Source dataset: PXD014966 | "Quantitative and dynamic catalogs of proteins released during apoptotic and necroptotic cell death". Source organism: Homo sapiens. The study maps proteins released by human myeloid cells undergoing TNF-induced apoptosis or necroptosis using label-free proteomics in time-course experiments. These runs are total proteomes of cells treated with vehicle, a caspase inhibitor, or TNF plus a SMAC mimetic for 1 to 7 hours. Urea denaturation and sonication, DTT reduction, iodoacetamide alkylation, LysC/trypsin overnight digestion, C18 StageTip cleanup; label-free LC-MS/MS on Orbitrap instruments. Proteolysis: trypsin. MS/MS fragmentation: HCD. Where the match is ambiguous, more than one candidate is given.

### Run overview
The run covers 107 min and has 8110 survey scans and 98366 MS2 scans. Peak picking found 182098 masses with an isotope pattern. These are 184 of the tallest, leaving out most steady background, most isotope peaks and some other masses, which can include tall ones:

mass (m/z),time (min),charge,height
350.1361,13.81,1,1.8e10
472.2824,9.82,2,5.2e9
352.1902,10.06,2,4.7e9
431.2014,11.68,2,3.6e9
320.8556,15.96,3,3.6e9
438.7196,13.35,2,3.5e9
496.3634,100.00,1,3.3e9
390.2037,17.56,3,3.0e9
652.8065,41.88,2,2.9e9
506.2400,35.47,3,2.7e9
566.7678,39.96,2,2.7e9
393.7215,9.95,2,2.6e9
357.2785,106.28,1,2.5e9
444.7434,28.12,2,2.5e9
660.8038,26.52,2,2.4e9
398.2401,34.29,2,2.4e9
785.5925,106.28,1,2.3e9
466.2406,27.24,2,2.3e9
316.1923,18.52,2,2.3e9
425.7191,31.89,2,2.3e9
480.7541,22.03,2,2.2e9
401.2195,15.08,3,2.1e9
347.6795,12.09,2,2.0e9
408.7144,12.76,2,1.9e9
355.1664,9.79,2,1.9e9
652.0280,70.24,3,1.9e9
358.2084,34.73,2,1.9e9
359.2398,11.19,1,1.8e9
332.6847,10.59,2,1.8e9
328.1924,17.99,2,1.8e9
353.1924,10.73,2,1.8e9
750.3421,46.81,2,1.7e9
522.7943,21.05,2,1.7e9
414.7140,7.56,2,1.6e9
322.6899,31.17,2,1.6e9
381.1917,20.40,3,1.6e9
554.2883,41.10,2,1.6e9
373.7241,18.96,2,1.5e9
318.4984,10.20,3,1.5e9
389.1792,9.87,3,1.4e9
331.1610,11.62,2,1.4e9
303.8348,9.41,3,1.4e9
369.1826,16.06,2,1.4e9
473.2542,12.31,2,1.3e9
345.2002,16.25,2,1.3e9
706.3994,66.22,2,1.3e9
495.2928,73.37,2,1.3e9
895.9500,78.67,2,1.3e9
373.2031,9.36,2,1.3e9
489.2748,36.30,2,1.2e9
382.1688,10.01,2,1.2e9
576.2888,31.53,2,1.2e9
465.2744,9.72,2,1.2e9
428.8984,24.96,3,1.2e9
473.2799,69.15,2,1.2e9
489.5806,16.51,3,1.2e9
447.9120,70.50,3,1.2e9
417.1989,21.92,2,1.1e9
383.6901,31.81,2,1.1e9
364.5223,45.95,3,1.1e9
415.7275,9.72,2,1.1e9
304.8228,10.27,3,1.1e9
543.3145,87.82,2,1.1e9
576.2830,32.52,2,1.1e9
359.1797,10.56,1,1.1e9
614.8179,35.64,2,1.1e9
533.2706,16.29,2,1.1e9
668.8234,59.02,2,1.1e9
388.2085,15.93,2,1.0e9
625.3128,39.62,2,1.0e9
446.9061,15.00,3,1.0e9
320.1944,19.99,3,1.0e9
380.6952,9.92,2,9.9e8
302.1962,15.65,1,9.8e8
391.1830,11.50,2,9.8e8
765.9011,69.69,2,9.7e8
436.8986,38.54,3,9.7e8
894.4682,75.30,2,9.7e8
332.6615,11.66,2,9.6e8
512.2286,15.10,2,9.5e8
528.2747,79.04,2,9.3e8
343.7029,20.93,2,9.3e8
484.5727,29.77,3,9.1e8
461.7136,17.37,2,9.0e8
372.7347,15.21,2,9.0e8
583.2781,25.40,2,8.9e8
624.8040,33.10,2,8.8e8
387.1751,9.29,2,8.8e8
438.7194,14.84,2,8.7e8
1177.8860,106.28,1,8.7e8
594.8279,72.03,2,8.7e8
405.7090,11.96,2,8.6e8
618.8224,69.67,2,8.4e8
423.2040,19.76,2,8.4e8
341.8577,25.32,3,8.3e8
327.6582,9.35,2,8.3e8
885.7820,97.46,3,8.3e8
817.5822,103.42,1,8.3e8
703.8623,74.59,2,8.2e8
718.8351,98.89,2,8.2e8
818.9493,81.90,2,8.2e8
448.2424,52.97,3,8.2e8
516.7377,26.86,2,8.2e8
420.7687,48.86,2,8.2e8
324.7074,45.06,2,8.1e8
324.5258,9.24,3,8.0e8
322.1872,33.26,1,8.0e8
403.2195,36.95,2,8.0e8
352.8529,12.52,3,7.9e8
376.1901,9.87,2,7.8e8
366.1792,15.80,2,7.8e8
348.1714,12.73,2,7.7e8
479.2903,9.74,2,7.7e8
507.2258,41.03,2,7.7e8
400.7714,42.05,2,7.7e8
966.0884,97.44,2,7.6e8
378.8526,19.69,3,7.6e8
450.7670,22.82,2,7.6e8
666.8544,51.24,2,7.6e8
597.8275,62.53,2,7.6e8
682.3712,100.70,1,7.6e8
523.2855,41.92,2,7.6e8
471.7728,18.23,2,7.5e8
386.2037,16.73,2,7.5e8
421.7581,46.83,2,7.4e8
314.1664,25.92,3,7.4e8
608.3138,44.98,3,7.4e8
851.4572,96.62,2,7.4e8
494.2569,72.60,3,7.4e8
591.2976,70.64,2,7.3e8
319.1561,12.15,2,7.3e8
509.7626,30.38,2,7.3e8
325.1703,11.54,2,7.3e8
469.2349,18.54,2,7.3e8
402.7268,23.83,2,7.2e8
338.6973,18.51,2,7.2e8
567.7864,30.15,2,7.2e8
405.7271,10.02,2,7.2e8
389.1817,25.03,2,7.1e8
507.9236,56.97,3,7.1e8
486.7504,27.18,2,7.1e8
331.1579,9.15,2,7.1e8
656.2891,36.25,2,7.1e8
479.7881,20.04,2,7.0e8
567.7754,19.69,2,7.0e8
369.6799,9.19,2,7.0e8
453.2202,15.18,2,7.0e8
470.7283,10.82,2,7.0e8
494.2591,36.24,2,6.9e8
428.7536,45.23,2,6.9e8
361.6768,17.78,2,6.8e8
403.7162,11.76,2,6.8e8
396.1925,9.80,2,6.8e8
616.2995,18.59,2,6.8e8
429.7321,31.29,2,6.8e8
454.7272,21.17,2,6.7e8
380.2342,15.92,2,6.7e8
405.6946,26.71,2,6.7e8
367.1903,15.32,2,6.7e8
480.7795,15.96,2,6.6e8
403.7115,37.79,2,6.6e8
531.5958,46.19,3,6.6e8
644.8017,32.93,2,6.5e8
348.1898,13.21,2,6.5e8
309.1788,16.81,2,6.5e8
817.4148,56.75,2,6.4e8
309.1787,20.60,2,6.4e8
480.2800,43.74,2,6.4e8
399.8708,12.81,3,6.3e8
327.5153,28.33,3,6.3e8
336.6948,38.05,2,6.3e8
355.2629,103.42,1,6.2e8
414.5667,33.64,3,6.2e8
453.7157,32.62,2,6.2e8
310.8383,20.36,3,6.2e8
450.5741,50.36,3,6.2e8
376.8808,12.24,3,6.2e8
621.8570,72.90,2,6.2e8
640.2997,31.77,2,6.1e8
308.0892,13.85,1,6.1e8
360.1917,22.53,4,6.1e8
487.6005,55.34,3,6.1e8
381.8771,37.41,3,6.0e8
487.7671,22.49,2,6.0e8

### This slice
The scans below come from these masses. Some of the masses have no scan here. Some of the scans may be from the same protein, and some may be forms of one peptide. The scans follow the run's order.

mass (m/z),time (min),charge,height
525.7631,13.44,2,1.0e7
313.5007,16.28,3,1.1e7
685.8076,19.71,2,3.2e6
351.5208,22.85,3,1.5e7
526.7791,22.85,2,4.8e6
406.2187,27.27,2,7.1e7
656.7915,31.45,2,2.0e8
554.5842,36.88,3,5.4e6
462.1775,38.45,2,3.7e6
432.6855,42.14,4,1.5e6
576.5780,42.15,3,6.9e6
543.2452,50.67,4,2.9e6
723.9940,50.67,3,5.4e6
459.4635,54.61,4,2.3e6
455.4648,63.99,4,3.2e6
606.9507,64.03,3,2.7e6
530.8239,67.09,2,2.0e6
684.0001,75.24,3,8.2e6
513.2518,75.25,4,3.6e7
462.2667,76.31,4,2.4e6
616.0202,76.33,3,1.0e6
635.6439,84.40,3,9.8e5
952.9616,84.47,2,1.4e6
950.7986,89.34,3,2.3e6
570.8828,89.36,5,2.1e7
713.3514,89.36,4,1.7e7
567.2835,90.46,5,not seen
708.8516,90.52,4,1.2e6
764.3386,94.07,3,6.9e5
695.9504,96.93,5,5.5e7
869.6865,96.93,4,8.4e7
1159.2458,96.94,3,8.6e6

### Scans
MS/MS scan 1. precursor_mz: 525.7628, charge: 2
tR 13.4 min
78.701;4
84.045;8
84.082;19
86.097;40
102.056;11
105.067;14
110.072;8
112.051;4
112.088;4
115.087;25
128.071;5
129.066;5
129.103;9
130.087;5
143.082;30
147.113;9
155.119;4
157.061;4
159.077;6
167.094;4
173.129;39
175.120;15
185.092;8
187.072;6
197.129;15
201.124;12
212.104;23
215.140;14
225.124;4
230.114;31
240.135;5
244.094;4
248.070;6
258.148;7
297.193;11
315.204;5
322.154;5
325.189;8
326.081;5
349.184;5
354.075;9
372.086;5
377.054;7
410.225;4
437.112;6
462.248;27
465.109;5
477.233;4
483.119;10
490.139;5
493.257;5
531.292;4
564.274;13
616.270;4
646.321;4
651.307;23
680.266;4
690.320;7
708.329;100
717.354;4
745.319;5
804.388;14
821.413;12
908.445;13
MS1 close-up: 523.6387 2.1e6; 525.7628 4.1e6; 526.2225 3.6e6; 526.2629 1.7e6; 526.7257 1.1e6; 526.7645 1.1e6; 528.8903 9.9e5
Identified fragments: y1 (175.120), y3 (349.184), y5 (564.274), y6 (651.307), y7 (708.329), y8 (821.413), y9 (908.445), b2 (143.082), b3 (230.114), y7-H2O (690.320), y8-NH3 (804.388), b3-H2O (212.104), b4-H2O (325.189), a2 (115.087), int. AS (159.077), int. SL-CO (173.129), int. SL (201.124), int. SLG-H2O (240.135), int. SLG (258.148), imm. Q-NH3 (84.045), imm. L/I (86.097), imm. R-NH3 (112.088)
Candidates:
* AASLGSSQSSR, high

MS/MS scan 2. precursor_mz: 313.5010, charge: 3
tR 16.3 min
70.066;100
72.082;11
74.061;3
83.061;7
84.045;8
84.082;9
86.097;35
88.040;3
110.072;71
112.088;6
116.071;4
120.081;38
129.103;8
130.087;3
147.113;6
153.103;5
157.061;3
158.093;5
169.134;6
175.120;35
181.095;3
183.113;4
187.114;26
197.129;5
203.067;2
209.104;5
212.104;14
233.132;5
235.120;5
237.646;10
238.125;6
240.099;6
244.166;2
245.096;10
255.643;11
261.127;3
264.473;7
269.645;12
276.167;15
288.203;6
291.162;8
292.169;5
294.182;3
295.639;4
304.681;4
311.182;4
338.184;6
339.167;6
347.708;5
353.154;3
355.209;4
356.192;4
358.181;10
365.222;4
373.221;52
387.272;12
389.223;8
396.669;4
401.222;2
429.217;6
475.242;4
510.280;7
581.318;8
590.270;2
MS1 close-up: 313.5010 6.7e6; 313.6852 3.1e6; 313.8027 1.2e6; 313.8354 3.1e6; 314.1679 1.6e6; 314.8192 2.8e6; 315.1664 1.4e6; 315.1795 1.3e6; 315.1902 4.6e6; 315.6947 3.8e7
Identified fragments: y1 (175.120), y2 (276.167), y3 (373.221), y3++ (187.114), y4 (510.280), y4++ (255.643), y5 (581.318), y5++ (291.162), y6++ (347.708), b2 (245.096), b3 (358.181), b4 (429.217), y1-NH3 (158.093), y3-H2O (355.209), y3-NH3 (356.192), b3-CH4SO (294.182), b4-CH4SO (365.222), a4 (401.222), precursor-CH4SO+++ (292.169), int. AH (209.104), int. M(ox)L-CO (233.132), int. HP (235.120), int. M(ox)L (261.127), imm. P (70.066), imm. T (74.061), imm. L/I (86.097), imm. H (110.072), imm. R-NH3 (112.088)
Candidates:
* PM(ox)LAHPTR, high

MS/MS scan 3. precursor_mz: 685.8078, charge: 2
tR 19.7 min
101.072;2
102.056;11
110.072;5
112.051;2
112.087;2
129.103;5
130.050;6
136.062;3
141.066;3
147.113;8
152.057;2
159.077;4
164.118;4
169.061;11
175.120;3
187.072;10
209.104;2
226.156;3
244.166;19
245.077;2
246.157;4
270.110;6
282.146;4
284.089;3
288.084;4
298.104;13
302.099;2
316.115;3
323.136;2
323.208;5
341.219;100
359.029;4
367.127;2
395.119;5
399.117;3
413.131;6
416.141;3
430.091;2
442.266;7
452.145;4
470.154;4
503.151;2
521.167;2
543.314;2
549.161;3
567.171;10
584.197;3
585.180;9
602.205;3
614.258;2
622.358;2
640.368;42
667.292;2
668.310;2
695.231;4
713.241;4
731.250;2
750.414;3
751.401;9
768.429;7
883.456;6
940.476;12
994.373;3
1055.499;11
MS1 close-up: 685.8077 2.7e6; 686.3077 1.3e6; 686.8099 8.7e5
Identified fragments: y1 (147.113), y2 (244.166), y3 (341.219), y4 (442.266), y5 (543.314), y6 (640.368), y7 (768.429), y8 (883.456), y9 (940.476), y10 (1055.499), b2 (187.072), b3 (316.115), b7 (731.250), y1-H2O (129.103), y2-H2O (226.156), y3-H2O (323.208), y6-H2O (622.358), y7-H2O (750.414), y7-NH3 (751.401), b2-H2O (169.061), b3-H2O (298.104), b4-H2O (413.131), b5-H2O (470.154), b6-H2O (585.180), b7-H2O (713.241), a1 (102.056), a2 (159.077), int. ED (245.077), int. GED-H2O (284.089), int. DGD (288.084), int. GED (302.099), int. DGDQ (416.141), imm. Q (101.072)
Candidates:
* EGEDGDQPTTPPK, high

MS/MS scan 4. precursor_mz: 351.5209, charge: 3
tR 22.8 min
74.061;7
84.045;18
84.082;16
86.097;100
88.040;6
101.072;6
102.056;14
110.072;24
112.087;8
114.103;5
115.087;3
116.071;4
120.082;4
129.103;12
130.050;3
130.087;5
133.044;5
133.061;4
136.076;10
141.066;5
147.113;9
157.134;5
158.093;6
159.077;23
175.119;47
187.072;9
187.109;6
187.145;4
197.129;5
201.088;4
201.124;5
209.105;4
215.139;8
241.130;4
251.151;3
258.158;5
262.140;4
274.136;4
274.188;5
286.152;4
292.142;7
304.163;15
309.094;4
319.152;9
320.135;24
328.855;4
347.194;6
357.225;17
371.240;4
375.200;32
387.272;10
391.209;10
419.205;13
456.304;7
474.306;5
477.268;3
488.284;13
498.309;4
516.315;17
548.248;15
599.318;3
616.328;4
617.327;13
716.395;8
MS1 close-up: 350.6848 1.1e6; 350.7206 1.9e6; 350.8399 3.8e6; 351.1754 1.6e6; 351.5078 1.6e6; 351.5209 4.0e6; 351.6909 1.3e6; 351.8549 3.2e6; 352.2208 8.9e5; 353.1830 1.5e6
Identified fragments: y1 (175.119), y2 (304.163), y3 (375.200), y4 (488.284), y5 (617.327), y6 (716.395), y1-NH3 (158.093), y2-H2O (286.152), y5-H2O (599.318), b3-H2O (319.152), b3-NH3 (320.135), b4-NH3 (419.205), b5-NH3 (548.248), b5-H2O++ (274.136), a1 (101.072), int. AE (201.088), int. AH (209.105), imm. E-H2O (84.045), imm. L/I (86.097), imm. E (102.056), imm. H (110.072), imm. R-NH3 (112.087)
Candidates:
* QAHVELAER, high

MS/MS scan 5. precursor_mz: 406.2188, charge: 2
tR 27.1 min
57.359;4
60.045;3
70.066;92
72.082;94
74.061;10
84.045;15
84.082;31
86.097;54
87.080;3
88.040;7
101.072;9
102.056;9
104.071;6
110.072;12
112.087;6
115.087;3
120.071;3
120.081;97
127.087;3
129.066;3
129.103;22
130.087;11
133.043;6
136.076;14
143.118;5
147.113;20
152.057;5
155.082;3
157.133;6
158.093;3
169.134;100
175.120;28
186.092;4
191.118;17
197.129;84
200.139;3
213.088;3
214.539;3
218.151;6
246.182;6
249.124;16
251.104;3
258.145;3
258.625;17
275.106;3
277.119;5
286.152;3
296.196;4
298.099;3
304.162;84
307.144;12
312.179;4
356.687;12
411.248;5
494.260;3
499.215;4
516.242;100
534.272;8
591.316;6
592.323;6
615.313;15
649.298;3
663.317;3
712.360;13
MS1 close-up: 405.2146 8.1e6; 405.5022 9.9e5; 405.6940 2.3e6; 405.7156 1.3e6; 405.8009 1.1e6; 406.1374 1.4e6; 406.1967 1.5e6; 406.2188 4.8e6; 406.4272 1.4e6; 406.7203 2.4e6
Identified fragments: y1 (175.120), y2 (304.162), y4 (516.242), y4++ (258.625), y5 (615.313), y6 (712.360), y6++ (356.687), b2 (197.129), b3 (296.196), y1-NH3 (158.093), y2-H2O (286.152), y4-NH3 (499.215), a2 (169.134), int. PD (213.088), imm. P (70.066), imm. V (72.082), imm. E-H2O (84.045), imm. D (88.040), imm. E (102.056), imm. R-NH3 (112.087)
Candidates:
* VPVPDER, high

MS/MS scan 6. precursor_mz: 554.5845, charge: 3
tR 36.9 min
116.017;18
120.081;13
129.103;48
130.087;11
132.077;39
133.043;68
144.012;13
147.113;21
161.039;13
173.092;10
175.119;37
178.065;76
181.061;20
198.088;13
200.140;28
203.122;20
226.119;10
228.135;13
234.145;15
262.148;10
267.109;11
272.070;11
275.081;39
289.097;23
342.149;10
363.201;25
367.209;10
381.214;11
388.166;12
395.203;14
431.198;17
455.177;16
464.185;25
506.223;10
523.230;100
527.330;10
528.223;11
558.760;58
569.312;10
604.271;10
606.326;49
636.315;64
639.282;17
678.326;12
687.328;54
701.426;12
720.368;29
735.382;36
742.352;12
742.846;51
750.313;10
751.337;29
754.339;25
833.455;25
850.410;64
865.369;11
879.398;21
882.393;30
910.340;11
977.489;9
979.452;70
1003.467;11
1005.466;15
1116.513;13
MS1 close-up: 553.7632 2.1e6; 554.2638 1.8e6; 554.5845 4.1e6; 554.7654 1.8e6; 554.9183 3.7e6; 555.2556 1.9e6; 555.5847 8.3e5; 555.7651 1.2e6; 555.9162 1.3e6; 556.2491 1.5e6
Identified fragments: y1 (175.119), y3 (363.201), y4 (523.230), y5 (636.315), y6 (735.382), y7 (850.410), y8 (979.452), y9 (1116.513), y9++ (558.760), y12++ (687.328), b2 (289.097), b6++ (342.149), b8++ (464.185), y12-H2O++ (678.326), y13-H2O++ (742.352), y13-NH3++ (742.846), b2-NH3 (272.070), b5-H2O (528.223), b8-NH3 (910.340), b8-H2O++ (455.177), a1 (133.043), int. HE (267.109), int. GSLH (395.203)
Candidates:
* C(cam)QGSLHEDVIC(cam)TSR, high

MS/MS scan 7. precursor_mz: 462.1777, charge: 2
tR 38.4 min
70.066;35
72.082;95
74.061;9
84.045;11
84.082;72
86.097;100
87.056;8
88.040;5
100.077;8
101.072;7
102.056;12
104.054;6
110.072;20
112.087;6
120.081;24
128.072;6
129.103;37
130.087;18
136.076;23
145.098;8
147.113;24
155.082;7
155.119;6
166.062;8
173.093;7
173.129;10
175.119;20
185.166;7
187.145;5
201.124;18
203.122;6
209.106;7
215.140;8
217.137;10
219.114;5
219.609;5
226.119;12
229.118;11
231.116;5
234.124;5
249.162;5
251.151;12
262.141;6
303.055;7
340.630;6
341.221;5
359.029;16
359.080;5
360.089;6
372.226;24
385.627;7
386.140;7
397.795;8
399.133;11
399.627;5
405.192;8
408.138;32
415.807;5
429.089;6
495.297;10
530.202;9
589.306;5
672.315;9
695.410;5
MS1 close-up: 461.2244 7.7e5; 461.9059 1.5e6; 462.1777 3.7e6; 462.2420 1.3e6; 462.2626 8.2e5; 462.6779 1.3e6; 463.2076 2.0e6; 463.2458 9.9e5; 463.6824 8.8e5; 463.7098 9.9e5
Identified fragments: none made
Candidates: unidentified

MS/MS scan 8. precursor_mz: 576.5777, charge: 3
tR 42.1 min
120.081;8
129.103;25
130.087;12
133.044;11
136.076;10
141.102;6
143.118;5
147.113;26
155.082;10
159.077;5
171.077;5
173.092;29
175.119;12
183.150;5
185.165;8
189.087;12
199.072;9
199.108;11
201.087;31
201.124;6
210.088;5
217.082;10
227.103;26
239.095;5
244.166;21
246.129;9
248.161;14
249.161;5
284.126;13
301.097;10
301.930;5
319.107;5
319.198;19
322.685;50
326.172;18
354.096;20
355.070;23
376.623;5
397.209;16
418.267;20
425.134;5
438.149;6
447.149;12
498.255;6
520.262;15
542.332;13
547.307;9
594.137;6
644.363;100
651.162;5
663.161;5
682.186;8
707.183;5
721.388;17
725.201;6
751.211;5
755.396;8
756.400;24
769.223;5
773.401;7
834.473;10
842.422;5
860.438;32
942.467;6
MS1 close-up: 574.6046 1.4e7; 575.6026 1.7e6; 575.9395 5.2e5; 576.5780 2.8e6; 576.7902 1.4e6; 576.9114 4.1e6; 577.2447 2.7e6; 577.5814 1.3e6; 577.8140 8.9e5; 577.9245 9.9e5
Identified fragments: y1 (147.113), y2 (248.161), y3 (319.198), y4 (418.267), y5 (547.307), y6 (644.363), y6++ (322.685), y7 (773.401), y8 (860.438), b2 (201.087), b6 (682.186), b7 (769.223), y1-H2O (129.103), y1-NH3 (130.087), y4-NH3++ (201.124), y7-H2O (755.396), y8-H2O (842.422), b3-H2O (284.126), b7-H2O (751.211), a2 (173.092), int. SE-CO (189.087), int. SE-H2O (199.072), int. TP (199.108), int. SE (217.082), int. EP (227.103), int. PEV (326.172), int. PEVA (397.209), int. PEVAT (498.255)
Candidates:
* AETPTESVSEPEVATK + an iron(III) ion in place of three protons (+52.911 Da) (site open), fairly high

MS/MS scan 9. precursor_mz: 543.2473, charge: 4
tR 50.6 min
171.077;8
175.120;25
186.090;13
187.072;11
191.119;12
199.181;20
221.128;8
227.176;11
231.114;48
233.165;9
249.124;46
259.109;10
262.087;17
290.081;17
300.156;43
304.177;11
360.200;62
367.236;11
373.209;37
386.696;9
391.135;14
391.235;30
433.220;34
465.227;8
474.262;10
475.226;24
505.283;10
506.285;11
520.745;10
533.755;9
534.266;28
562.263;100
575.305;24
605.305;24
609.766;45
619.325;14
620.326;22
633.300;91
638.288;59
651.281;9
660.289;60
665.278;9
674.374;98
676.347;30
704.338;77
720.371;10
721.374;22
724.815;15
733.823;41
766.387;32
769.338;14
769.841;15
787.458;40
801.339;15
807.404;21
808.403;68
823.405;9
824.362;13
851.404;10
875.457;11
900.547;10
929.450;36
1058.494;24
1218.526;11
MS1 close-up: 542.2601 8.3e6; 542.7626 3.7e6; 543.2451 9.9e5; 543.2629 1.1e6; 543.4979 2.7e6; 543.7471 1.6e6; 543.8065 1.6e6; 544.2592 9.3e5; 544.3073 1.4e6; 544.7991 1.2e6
Identified fragments: y1 (175.120), y3 (360.200), y4 (475.226), y5 (638.288), y6 (766.387), y7 (929.450), y7++ (465.227), y8 (1058.494), y9 (1218.526), y9++ (609.766), y10++ (660.289), y11++ (733.823), y12++ (769.338), b2 (304.177), b3 (433.220), b4 (562.263), b5 (633.300), b6 (704.338), b7 (851.404), y8-H2O++ (520.745), y10-H2O++ (651.281), y11-H2O++ (724.815), a4 (534.266), a5 (605.305), a6 (676.347), int. FT-CO (221.128), int. FT-H2O (231.114), int. FT (249.124), int. TC(cam) (262.087), int. C(cam)E (290.081), y12++ 13C (769.841)
Candidates:
* RFEEAAFTC(cam)EYKYDGQR, high
Probable co-eluting peptide: EFSTNNPFK/2 at m/z 542.26, with y3 (391.235), y5 (619.325), y6 (720.371), y7 (807.404)

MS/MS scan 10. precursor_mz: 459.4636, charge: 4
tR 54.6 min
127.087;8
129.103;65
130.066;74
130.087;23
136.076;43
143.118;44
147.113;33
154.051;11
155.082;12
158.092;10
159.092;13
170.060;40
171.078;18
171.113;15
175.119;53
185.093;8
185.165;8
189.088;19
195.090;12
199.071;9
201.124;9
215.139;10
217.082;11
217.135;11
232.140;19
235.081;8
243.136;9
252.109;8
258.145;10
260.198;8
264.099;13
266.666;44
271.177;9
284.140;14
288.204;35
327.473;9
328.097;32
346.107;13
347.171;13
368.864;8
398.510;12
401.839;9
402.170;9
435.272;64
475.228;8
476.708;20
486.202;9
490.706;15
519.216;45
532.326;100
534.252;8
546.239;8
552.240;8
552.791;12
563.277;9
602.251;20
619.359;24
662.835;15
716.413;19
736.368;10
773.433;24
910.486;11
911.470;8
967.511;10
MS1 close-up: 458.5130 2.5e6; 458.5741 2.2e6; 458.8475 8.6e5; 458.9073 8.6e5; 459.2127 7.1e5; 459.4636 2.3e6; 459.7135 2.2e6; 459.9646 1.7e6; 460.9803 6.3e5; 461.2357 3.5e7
Identified fragments: y1 (175.119), y2 (288.204), y3 (435.272), y4 (532.326), y4++ (266.666), y5 (619.359), y6 (716.413), y7 (773.433), y8 (910.486), y9 (967.511), y10++ (552.791), y10+++ (368.864), y12++ (662.835), y13++ (736.368), b2 (217.082), y1-NH3 (158.092), y2-NH3 (271.177), b2-H2O (199.071), b3-H2O (346.107), a2 (189.088), int. GP-CO (127.087), int. GP (155.082), int. PS (185.093), int. HG (195.090), int. GHG (252.109), imm. Y (136.076)
Candidates:
* ESM(ox)FGYHGHGPSPFLR, high

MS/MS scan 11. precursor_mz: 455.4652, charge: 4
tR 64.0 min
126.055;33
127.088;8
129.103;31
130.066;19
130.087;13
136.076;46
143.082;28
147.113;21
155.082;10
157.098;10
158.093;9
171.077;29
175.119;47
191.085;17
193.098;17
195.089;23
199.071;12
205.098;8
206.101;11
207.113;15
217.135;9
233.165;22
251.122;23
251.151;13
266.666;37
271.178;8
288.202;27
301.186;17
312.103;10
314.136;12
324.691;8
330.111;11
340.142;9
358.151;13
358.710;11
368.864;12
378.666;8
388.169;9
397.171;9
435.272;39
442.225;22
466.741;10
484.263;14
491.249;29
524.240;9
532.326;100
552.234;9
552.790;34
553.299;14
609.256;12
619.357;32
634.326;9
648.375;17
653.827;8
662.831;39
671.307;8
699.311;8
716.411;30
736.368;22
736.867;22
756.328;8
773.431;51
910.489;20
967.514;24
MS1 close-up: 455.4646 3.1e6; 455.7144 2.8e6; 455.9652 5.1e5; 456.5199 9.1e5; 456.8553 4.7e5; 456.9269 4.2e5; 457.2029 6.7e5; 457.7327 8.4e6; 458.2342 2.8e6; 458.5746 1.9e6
Against scan 10, the neutral mass is about 15.99 Da lighter. Recurring here: scan 10's y6, y7, y8, y9, y10++, y10+++, y12++ and y13++.
Identified fragments: y1 (175.119), y2 (288.202), y3 (435.272), y4 (532.326), y4++ (266.666), y5 (619.357), y6 (716.411), y6++ (358.710), y7 (773.431), y8 (910.489), y9 (967.514), y9++ (484.263), y10++ (552.790), y10+++ (368.864), y11++ (634.326), y12++ (662.831), y12+++ (442.225), y13++ (736.368), y13+++ (491.249), y1-NH3 (158.093), y2-NH3 (271.178), y12-H2O++ (653.827), b2-H2O (199.071), b3-H2O (330.111), int. GP-CO (127.088), int. GP (155.082), int. HG (195.089), int. FG (205.098), int. GYH (358.151), imm. Y (136.076), y13++ 13C (736.867)
Candidates:
* ESMFGYHGHGPSPFLR, high

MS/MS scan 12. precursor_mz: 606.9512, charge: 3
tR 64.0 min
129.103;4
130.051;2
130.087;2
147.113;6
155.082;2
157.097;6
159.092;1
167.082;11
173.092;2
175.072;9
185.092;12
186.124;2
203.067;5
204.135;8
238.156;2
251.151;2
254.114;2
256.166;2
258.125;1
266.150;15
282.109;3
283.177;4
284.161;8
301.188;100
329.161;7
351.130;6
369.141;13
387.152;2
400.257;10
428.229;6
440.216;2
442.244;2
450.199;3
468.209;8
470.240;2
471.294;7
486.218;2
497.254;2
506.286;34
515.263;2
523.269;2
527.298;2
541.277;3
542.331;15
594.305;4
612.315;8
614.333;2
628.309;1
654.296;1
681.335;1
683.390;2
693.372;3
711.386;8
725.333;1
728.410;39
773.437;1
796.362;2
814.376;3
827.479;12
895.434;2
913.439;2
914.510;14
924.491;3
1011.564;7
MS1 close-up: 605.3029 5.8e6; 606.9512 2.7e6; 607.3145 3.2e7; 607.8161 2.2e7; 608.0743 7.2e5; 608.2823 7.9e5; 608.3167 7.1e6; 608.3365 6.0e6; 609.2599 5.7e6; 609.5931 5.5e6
Identified fragments: y7 (773.437)
Candidates:
* ESMFGYHGHGPSPFLR, low
Probable co-eluting peptide: DSPSVWAAVPGK/2 at m/z 607.31, with y1 (147.113), b2 (203.067), y2 (204.135), y3 (301.188), b4 (387.152), y4 (400.257), y5 (471.294), b5 (486.218), y6 (542.331), y7 (728.410), b8 (814.376), y8 (827.479), b9 (913.439), y9 (914.510), y10 (1011.564)

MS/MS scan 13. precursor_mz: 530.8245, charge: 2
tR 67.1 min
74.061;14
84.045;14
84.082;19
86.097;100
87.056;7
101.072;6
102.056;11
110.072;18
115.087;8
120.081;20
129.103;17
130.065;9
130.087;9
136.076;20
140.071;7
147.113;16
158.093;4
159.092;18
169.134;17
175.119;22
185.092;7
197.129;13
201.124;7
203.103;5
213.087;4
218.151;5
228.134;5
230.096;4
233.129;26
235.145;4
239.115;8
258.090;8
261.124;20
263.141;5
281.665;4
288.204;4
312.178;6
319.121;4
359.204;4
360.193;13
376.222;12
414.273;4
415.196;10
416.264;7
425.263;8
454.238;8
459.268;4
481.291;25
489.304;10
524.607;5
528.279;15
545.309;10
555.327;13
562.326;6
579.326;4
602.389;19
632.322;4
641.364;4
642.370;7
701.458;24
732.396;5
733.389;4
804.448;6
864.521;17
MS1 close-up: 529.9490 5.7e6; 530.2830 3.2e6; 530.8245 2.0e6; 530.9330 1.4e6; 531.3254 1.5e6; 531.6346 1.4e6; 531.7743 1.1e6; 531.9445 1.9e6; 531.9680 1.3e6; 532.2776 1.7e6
Identified fragments: y1 (147.113), y2 (218.151), y4 (376.222), y5 (489.304), y6 (602.389), y7 (701.458), y8 (864.521), y9++ (481.291), b2 (197.129), b3 (360.193), y1-H2O (129.103), y1-NH3 (130.087), y2-NH3 (201.124), a2 (169.134), int. PY-CO (233.129), int. YV-CO (235.145), int. PY (261.124), int. YV (263.141), imm. K-NH3 (84.082), imm. L/I (86.097), imm. Y (136.076)
Candidates:
* VPYVIISAAK, high

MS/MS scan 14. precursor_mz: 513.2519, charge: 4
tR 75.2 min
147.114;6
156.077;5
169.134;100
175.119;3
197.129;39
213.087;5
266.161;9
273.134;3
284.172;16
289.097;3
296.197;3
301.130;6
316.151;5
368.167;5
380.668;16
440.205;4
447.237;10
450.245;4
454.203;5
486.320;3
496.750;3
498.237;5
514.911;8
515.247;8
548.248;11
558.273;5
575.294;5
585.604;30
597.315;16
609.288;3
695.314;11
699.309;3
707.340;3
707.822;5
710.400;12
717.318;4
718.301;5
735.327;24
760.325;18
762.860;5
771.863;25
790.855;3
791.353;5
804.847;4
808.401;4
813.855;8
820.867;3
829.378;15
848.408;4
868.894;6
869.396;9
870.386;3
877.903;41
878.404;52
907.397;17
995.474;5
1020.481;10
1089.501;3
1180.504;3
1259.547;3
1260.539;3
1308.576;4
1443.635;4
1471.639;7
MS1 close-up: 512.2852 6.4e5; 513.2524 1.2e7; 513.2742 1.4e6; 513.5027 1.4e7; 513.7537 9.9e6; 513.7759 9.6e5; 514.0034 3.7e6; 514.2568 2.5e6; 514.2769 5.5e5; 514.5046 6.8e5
Compared with scan 5, this peptide measures about 1238.56 Da heavier. Recurring here: scan 5's b2 and b3. Moved by the same mass, divided by the ion's charge: scan 5's y4++ to 877.903 (y13++ here).
Identified fragments: y1 (147.114), y2 (284.172), y3 (447.237), y4 (575.294), y5 (735.327), y5++ (368.167), y6 (848.408), y7 (995.474), y10++ (707.340), y11++ (771.863), y11+++ (514.911), y12++ (829.378), y13++ (877.903), y13+++ (585.604), b2 (197.129), b3 (296.197), y2-H2O (266.161), y4-NH3 (558.273), y5-NH3 (718.301), y11-H2O++ (762.860), y12-NH3++ (820.867), y13-H2O++ (868.894), y13-NH3++ (869.396), a2 (169.134), int. PD (213.087), int. YH-CO (273.134), int. C(cam)Q (289.097), int. YH (301.130), int. DERF (548.248), int. PDERFD (760.325), y11+++ 13C (515.247), y13++ 13C (878.404)
Candidates:
* VPVPDERFDFLC(cam)QYHK, high

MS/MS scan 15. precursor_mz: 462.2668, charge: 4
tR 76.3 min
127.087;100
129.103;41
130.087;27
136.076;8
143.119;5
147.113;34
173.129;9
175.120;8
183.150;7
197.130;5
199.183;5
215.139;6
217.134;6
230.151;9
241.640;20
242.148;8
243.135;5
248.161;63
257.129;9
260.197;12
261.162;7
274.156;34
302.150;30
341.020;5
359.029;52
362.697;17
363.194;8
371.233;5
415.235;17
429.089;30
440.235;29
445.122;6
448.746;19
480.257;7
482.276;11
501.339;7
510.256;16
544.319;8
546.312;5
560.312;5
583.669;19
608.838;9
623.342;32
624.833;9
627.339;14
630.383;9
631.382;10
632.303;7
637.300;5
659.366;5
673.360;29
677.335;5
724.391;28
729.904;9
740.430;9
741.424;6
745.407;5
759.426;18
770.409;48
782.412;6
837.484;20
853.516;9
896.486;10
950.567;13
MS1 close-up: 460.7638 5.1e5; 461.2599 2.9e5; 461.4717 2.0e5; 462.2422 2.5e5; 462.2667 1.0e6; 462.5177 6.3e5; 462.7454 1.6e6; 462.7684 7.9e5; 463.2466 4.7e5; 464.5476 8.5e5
Identified fragments: y1 (147.113), y2 (260.197), y4 (501.339), y5 (630.383), y6 (759.426), y7 (896.486), y7++ (448.746), y14+++ (583.669), b4 (482.276), b4++ (241.640), b7 (837.484), b8 (950.567), b9++ (544.319), b10++ (608.838), b11++ (673.360), b12++ (729.904), y1-H2O (129.103), y1-NH3 (130.087), y3-NH3 (371.233), y7-NH3++ (440.235), b3-H2O++ (175.120), a2 (183.150)
Candidates:
* PIRDIEIIHEELQLK, high

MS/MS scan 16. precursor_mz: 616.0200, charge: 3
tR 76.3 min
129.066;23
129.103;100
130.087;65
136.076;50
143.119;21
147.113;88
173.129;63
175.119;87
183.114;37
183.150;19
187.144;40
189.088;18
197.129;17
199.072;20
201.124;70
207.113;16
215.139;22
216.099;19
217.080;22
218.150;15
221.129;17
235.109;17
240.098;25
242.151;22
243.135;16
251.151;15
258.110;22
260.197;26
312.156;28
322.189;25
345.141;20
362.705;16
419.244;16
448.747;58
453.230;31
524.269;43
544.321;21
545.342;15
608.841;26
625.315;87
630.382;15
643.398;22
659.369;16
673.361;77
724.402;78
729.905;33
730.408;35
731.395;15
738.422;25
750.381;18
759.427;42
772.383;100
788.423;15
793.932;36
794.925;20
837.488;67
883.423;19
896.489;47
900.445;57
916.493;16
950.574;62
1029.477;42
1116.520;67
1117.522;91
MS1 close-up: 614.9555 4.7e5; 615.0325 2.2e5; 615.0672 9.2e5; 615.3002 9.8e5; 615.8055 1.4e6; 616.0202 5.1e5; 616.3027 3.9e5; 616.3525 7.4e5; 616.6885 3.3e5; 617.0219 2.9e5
Same neutral mass as scan 15, in a different charge state and at about the same time. The peaks in common include scan 15's b11++, b12++, y1, y2, y5, y6, y7 and y7++.
Identified fragments: y1 (147.113), y2 (260.197), y5 (630.382), y6 (759.427), y7 (896.489), y7++ (448.747), b6 (724.402), b6++ (362.705), b7 (837.488), b7++ (419.244), b8 (950.574), b9++ (544.321), b10++ (608.841), b11++ (673.361), b12++ (729.905), b13++ (793.932), y1-H2O (129.103), y1-NH3 (130.087), y12-H2O++ (731.395), b3-H2O++ (175.119), a2 (183.150), b12++ 13C (730.408)
Candidates:
* PIRDIEIIHEELQLK, high

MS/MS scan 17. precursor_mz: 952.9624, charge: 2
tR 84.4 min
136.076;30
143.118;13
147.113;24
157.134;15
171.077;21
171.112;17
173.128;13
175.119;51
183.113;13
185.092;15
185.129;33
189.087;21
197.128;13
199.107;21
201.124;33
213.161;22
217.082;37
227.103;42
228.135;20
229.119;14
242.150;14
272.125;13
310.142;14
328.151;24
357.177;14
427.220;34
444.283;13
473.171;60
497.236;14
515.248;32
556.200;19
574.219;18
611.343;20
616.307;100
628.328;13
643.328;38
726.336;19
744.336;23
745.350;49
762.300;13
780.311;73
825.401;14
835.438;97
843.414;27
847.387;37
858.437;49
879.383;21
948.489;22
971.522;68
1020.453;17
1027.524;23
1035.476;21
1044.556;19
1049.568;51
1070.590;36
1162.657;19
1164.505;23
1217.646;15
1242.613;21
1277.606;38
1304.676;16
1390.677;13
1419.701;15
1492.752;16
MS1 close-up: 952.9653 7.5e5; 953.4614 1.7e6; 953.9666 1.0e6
Identified fragments: y1 (175.119), y5 (616.307), y6 (745.350), y7 (858.437), y8 (971.522), y9 (1070.590), y10 (1217.646), y11 (1304.676), y12 (1419.701), b2 (171.112), b3 (242.150), b4 (357.177), a2 (143.118), int. PET-H2O (310.142), int. PET (328.151)
Candidates:
* LGADEDSFVILEPETNR, high

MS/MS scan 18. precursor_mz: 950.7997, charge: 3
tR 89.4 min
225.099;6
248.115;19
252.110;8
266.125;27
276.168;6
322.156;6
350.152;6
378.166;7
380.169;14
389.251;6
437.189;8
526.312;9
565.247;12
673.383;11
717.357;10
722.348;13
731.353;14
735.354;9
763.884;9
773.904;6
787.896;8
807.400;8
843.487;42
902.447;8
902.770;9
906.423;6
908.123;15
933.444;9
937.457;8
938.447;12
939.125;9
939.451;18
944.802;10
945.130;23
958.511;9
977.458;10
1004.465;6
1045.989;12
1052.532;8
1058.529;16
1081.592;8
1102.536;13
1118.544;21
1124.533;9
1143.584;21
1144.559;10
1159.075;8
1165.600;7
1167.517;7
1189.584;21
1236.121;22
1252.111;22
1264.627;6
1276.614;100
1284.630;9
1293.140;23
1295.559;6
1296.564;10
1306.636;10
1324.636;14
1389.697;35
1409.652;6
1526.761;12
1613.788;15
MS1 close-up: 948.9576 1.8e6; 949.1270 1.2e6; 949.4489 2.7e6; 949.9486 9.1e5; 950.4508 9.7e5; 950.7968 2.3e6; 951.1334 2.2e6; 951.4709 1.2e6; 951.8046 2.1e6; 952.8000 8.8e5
Identified fragments: y2 (276.168), y3 (389.251), y4 (526.312), y5 (673.383), y7 (843.487), y8 (958.511), y9 (1118.544), y10 (1189.584), y11 (1276.614), y12 (1389.697), y13 (1526.761), y13++ (763.884), y14 (1613.788), y14++ (807.400), y19++ (1058.529), y21++ (1143.584), y23++ (1236.121), y24++ (1293.140), y25+++ (908.123), b3 (266.125), b4 (380.169), b5 (437.189), b6 (565.247), b8 (735.354), b10 (906.423), b11 (977.458), b12 (1124.533), b14 (1324.636), b15++ (731.353), b16++ (787.896), b20++ (1004.465), y24-NH3++ (1284.630), b3-H2O (248.115), b14-H2O (1306.636), b15-H2O++ (722.348), precursor-H2O+++ (944.802), precursor-NH3+++ (945.130), int. SH (225.099), int. HN (252.110)
Candidates:
* GAHNGQGLGNAFLSHISAC(cam)DGIFHLTR, high

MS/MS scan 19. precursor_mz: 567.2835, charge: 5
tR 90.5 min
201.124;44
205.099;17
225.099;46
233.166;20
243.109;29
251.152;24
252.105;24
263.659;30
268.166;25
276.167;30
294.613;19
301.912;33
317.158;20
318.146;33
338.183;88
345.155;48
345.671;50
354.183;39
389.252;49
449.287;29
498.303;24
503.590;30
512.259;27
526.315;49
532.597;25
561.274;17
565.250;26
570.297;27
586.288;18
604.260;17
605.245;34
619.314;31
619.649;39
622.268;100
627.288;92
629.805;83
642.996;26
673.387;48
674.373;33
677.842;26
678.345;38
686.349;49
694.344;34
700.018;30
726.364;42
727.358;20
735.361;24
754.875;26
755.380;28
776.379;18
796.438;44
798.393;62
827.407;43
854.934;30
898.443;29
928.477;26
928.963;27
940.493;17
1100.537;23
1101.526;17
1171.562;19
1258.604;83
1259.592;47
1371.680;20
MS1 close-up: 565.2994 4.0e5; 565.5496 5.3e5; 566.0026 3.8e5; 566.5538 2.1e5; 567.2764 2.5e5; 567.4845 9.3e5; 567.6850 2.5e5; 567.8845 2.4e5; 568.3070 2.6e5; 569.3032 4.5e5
Relative to scan 18, the neutral mass is about 18.00 Da lighter. Shared peaks include scan 18's b6, b8, y2, y3, y4 and y5. Shifted by that mass, divided by the ion's charge: that scan's y9 to 1100.537, y10 to 1171.562, y11 to 1258.604, y12 to 1371.680, y13++ to 754.875.
Identified fragments: y2 (276.167), y3 (389.252), y4 (526.315), y4++ (263.659), y5 (673.387), y8 (940.493), y9 (1100.537), y10 (1171.562), y10++ (586.288), y11 (1258.604), y11++ (629.805), y12 (1371.680), y12++ (686.349), y13++ (754.875), y13+++ (503.590), y14++ (798.393), y14+++ (532.597), y15++ (854.934), y15+++ (570.297), y16++ (928.477), y17+++ (642.996), y19+++ (700.018), b6 (565.250), b7 (622.268), b8 (735.361), b13++ (619.314), y12-NH3++ (677.842), b7-H2O (604.260), b7-NH3 (605.245), int. LS (201.124), int. SH (225.099), int. GQG (243.109), int. HI (251.152), int. LSH (338.183), y12-NH3++ 13C (678.345), y13++ 13C (755.380)
Candidates:
* GAHNGQGLGNAFLSHISAC(cam)D(-h2o)GIFHLTR, fairly high

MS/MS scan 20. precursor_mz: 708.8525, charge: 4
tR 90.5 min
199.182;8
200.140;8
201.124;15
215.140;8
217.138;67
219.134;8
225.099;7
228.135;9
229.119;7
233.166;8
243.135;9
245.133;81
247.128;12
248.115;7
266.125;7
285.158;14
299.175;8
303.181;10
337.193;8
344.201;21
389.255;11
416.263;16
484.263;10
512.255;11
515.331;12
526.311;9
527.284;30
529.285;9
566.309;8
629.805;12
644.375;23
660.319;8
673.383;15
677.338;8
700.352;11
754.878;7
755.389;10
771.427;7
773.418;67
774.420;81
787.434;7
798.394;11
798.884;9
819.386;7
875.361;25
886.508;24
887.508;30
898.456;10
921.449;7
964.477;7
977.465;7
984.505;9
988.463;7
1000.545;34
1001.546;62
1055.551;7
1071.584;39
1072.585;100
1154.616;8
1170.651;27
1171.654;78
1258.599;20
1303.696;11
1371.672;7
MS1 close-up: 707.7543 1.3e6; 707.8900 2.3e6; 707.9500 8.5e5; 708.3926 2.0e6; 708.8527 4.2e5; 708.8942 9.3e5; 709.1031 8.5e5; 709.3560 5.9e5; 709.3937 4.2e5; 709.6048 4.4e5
Identified fragments: y3 (389.255), y4 (526.311), y5 (673.383), y5++ (337.193), y11 (1258.599), y11++ (629.805), y12 (1371.672), y13++ (754.878), y14++ (798.394), b3 (266.125), b11 (977.465), y12-H2O++ (677.338), b3-H2O (248.115)
Candidates:
* GAHNGQGLGNAFLSHISAC(cam)D(-h2o)GIFHLTR, very low
* GAHNGQGLGNAFLSHIS(-h2o)AC(cam)DGIFHLTR, very low
Same sequence; the site is what is uncertain.

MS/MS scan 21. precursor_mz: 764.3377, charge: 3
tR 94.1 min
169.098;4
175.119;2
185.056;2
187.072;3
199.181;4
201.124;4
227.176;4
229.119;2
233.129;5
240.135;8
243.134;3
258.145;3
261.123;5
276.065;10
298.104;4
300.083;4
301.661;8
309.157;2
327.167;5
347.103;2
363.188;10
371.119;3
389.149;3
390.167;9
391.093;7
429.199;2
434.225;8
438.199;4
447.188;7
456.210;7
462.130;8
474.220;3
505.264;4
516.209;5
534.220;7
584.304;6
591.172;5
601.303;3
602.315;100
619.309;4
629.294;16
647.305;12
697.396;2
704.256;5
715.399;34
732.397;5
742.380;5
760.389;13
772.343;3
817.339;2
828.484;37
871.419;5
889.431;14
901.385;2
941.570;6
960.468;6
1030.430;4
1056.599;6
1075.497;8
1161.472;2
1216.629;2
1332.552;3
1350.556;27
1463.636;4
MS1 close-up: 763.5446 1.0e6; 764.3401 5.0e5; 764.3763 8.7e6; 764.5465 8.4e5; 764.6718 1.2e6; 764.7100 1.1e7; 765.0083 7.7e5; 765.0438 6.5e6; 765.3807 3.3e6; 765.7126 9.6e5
Identified fragments: y1 (175.119), y6 (772.343), y7 (901.385), y8 (1030.430), y9 (1161.472)
Candidates:
* PSQFEEDLALMEEMEAEHR, medium

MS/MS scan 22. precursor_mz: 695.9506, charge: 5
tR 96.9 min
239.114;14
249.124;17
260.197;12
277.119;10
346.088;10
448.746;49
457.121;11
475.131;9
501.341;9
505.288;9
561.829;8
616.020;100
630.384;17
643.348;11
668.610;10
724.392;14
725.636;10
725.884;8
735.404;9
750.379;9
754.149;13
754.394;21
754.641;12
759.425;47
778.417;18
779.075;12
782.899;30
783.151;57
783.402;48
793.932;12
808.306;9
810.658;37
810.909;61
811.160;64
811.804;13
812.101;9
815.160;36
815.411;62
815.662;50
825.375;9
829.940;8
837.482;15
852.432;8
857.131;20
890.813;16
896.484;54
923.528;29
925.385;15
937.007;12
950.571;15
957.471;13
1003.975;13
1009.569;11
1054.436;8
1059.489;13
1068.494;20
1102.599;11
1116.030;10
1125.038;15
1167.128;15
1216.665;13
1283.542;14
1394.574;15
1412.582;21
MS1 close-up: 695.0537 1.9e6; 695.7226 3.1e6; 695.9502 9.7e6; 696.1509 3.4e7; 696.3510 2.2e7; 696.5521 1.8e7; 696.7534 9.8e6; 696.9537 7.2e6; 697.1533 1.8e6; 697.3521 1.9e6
Relative to scan 16, the neutral mass is about 1629.68 Da heavier. The peaks in common include scan 16's y2, y5, y6, y7 and y7++.
Identified fragments: y2 (260.197), y4 (501.341), y5 (630.384), y6 (759.425), y7 (896.484), y7++ (448.746), y8 (1009.569), y8++ (505.288), y9++ (561.829), y15++ (923.528), y15+++ (616.020), y19++ (1102.599), y19+++ (735.404), y20++ (1167.128), y20+++ (778.417), y21++ (1216.665), y22+++ (857.131), y23+++ (890.813), int. DDD (346.088), int. EDDD (475.131)
Candidates:
* AFEDDDITHVEGSVDPIRDIEIIHEELQLK, fairly high

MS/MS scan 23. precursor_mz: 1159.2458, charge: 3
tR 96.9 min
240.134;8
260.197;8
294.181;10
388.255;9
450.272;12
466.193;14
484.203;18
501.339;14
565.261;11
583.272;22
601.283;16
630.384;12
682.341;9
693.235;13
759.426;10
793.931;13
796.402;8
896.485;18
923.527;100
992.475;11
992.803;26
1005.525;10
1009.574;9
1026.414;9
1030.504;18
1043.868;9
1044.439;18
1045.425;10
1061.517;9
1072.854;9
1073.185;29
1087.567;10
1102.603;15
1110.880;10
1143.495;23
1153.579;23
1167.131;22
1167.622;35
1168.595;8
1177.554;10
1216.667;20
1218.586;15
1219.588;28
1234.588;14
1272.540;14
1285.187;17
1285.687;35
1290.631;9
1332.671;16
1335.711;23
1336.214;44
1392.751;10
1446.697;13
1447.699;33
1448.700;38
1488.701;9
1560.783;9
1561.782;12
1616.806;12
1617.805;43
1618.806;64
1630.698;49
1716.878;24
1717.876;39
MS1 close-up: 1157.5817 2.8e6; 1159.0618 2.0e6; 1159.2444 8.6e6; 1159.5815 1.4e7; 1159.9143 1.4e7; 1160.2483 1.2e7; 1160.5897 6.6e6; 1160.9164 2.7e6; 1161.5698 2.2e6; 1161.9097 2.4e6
The same neutral mass as scan 22, at another charge and at about the same time. Recurring here: scan 22's y5, y6, y7, y8, y15++, y19++, y20++ and y21++.
Identified fragments: y2 (260.197), y3 (388.255), y4 (501.339), y5 (630.384), y6 (759.426), y7 (896.485), y8 (1009.574), y15++ (923.527), y19++ (1102.603), y20++ (1167.131), y21++ (1216.667), y22++ (1285.187), y23++ (1335.711), b6 (693.235), b9 (1044.439), b10 (1143.495), b11 (1272.540), b15 (1630.698), b21++ (1177.554), b23++ (1290.631), b9-H2O (1026.414), precursor-NH3+++ (1153.579), y22++ 13C (1285.687), y23++ 13C (1336.214)
Candidates:
* AFEDDDITHVEGSVDPIRDIEIIHEELQLK, high
Probable co-eluting peptide: EDVGTVVGIDLGTTYSC(cam)VGVFK/2 at m/z 1158.58, with y2 (294.181), y4 (450.272), b6 (601.283), y7 (796.402), y11 (1218.586), y13 (1446.697), y15 (1616.806)

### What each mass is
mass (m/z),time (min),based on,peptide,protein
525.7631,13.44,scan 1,AASLGSSQSSR,CAST
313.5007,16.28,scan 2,PM(ox)LAHPTR,LIG1
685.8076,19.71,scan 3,EGEDGDQPTTPPK,LIG1
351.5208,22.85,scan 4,QAHVELAER,POLD1
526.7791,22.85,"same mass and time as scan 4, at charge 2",QAHVELAER,POLD1
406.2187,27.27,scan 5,VPVPDER,OLA1
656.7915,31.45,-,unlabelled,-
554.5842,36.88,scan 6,C(cam)QGSLHEDVIC(cam)TSR,POLD1
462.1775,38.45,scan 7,unlabelled,-
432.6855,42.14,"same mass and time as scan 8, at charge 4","AETPTESVSEPEVATK, carrying an iron(III) ion in place of three protons (+52.911 Da) at an undetermined site",LIG1
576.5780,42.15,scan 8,AETPTESVSEPEVATK with an iron(III) ion in place of three protons (+52.911 Da) (unlocalised),LIG1
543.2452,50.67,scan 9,RFEEAAFTC(cam)EYKYDGQR,LIG1
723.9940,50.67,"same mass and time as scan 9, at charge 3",RFEEAAFTC(cam)EYKYDGQR,LIG1
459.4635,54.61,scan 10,ESM(ox)FGYHGHGPSPFLR,POLD1
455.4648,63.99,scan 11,ESMFGYHGHGPSPFLR,POLD1
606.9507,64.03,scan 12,ESMFGYHGHGPSPFLR (uncertain),"POLD1, if the peptide is right"
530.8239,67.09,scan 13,VPYVIISAAK,POLD1
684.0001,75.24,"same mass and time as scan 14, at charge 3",VPVPDERFDFLC(cam)QYHK,OLA1
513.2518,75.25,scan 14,VPVPDERFDFLC(cam)QYHK,OLA1
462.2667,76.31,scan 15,PIRDIEIIHEELQLK,OLA1
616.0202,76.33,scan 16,PIRDIEIIHEELQLK,OLA1
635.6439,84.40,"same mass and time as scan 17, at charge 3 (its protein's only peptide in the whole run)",LGADEDSFVILEPETNR,CLSPN (rests on one peptide)
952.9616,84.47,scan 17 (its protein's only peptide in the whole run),LGADEDSFVILEPETNR,CLSPN (rests on one peptide)
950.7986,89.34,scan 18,GAHNGQGLGNAFLSHISAC(cam)DGIFHLTR,OLA1
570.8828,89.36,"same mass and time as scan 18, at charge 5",GAHNGQGLGNAFLSHISAC(cam)DGIFHLTR,OLA1
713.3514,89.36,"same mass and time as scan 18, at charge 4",GAHNGQGLGNAFLSHISAC(cam)DGIFHLTR,OLA1
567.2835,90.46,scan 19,GAHNGQGLGNAFLSHISAC(cam)D(-h2o)GIFHLTR,OLA1
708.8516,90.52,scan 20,GAHNGQGLGNAFLSHISAC(cam)D(-h2o)GIFHLTR (only a guess),"OLA1, if the peptide is right"
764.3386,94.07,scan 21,PSQFEEDLALMEEMEAEHR (uncertain),"POLD1, if the peptide is right"
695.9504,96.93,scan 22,AFEDDDITHVEGSVDPIRDIEIIHEELQLK,OLA1
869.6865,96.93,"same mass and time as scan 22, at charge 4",AFEDDDITHVEGSVDPIRDIEIIHEELQLK,OLA1
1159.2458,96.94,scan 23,AFEDDDITHVEGSVDPIRDIEIIHEELQLK,OLA1

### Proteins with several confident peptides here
- Scans 2, 3, 8 and 9: 4 peptides of DNA ligase 1 (LIG1, P18858). These scans cover residues 174-186, 193-208, 542-549 and 557-573 of its 919 residues.
- Scans 4, 6, 10, 11 and 13: 4 peptides of DNA polymerase delta catalytic subunit (POLD1, P28340). These scans cover residues 196-211, 898-906, 922-931 and 1061-1074 of its 1107 residues. Scans 12 and 21 may belong here too.
- Scans 5, 14, 15, 16, 18, 19, 22 and 23: 5 peptides of Obg-like ATPase 1 (OLA1, Q9NTK5). These scans cover residues 64-79 and 99-155 of its 396 residues. Scan 20 may belong here too.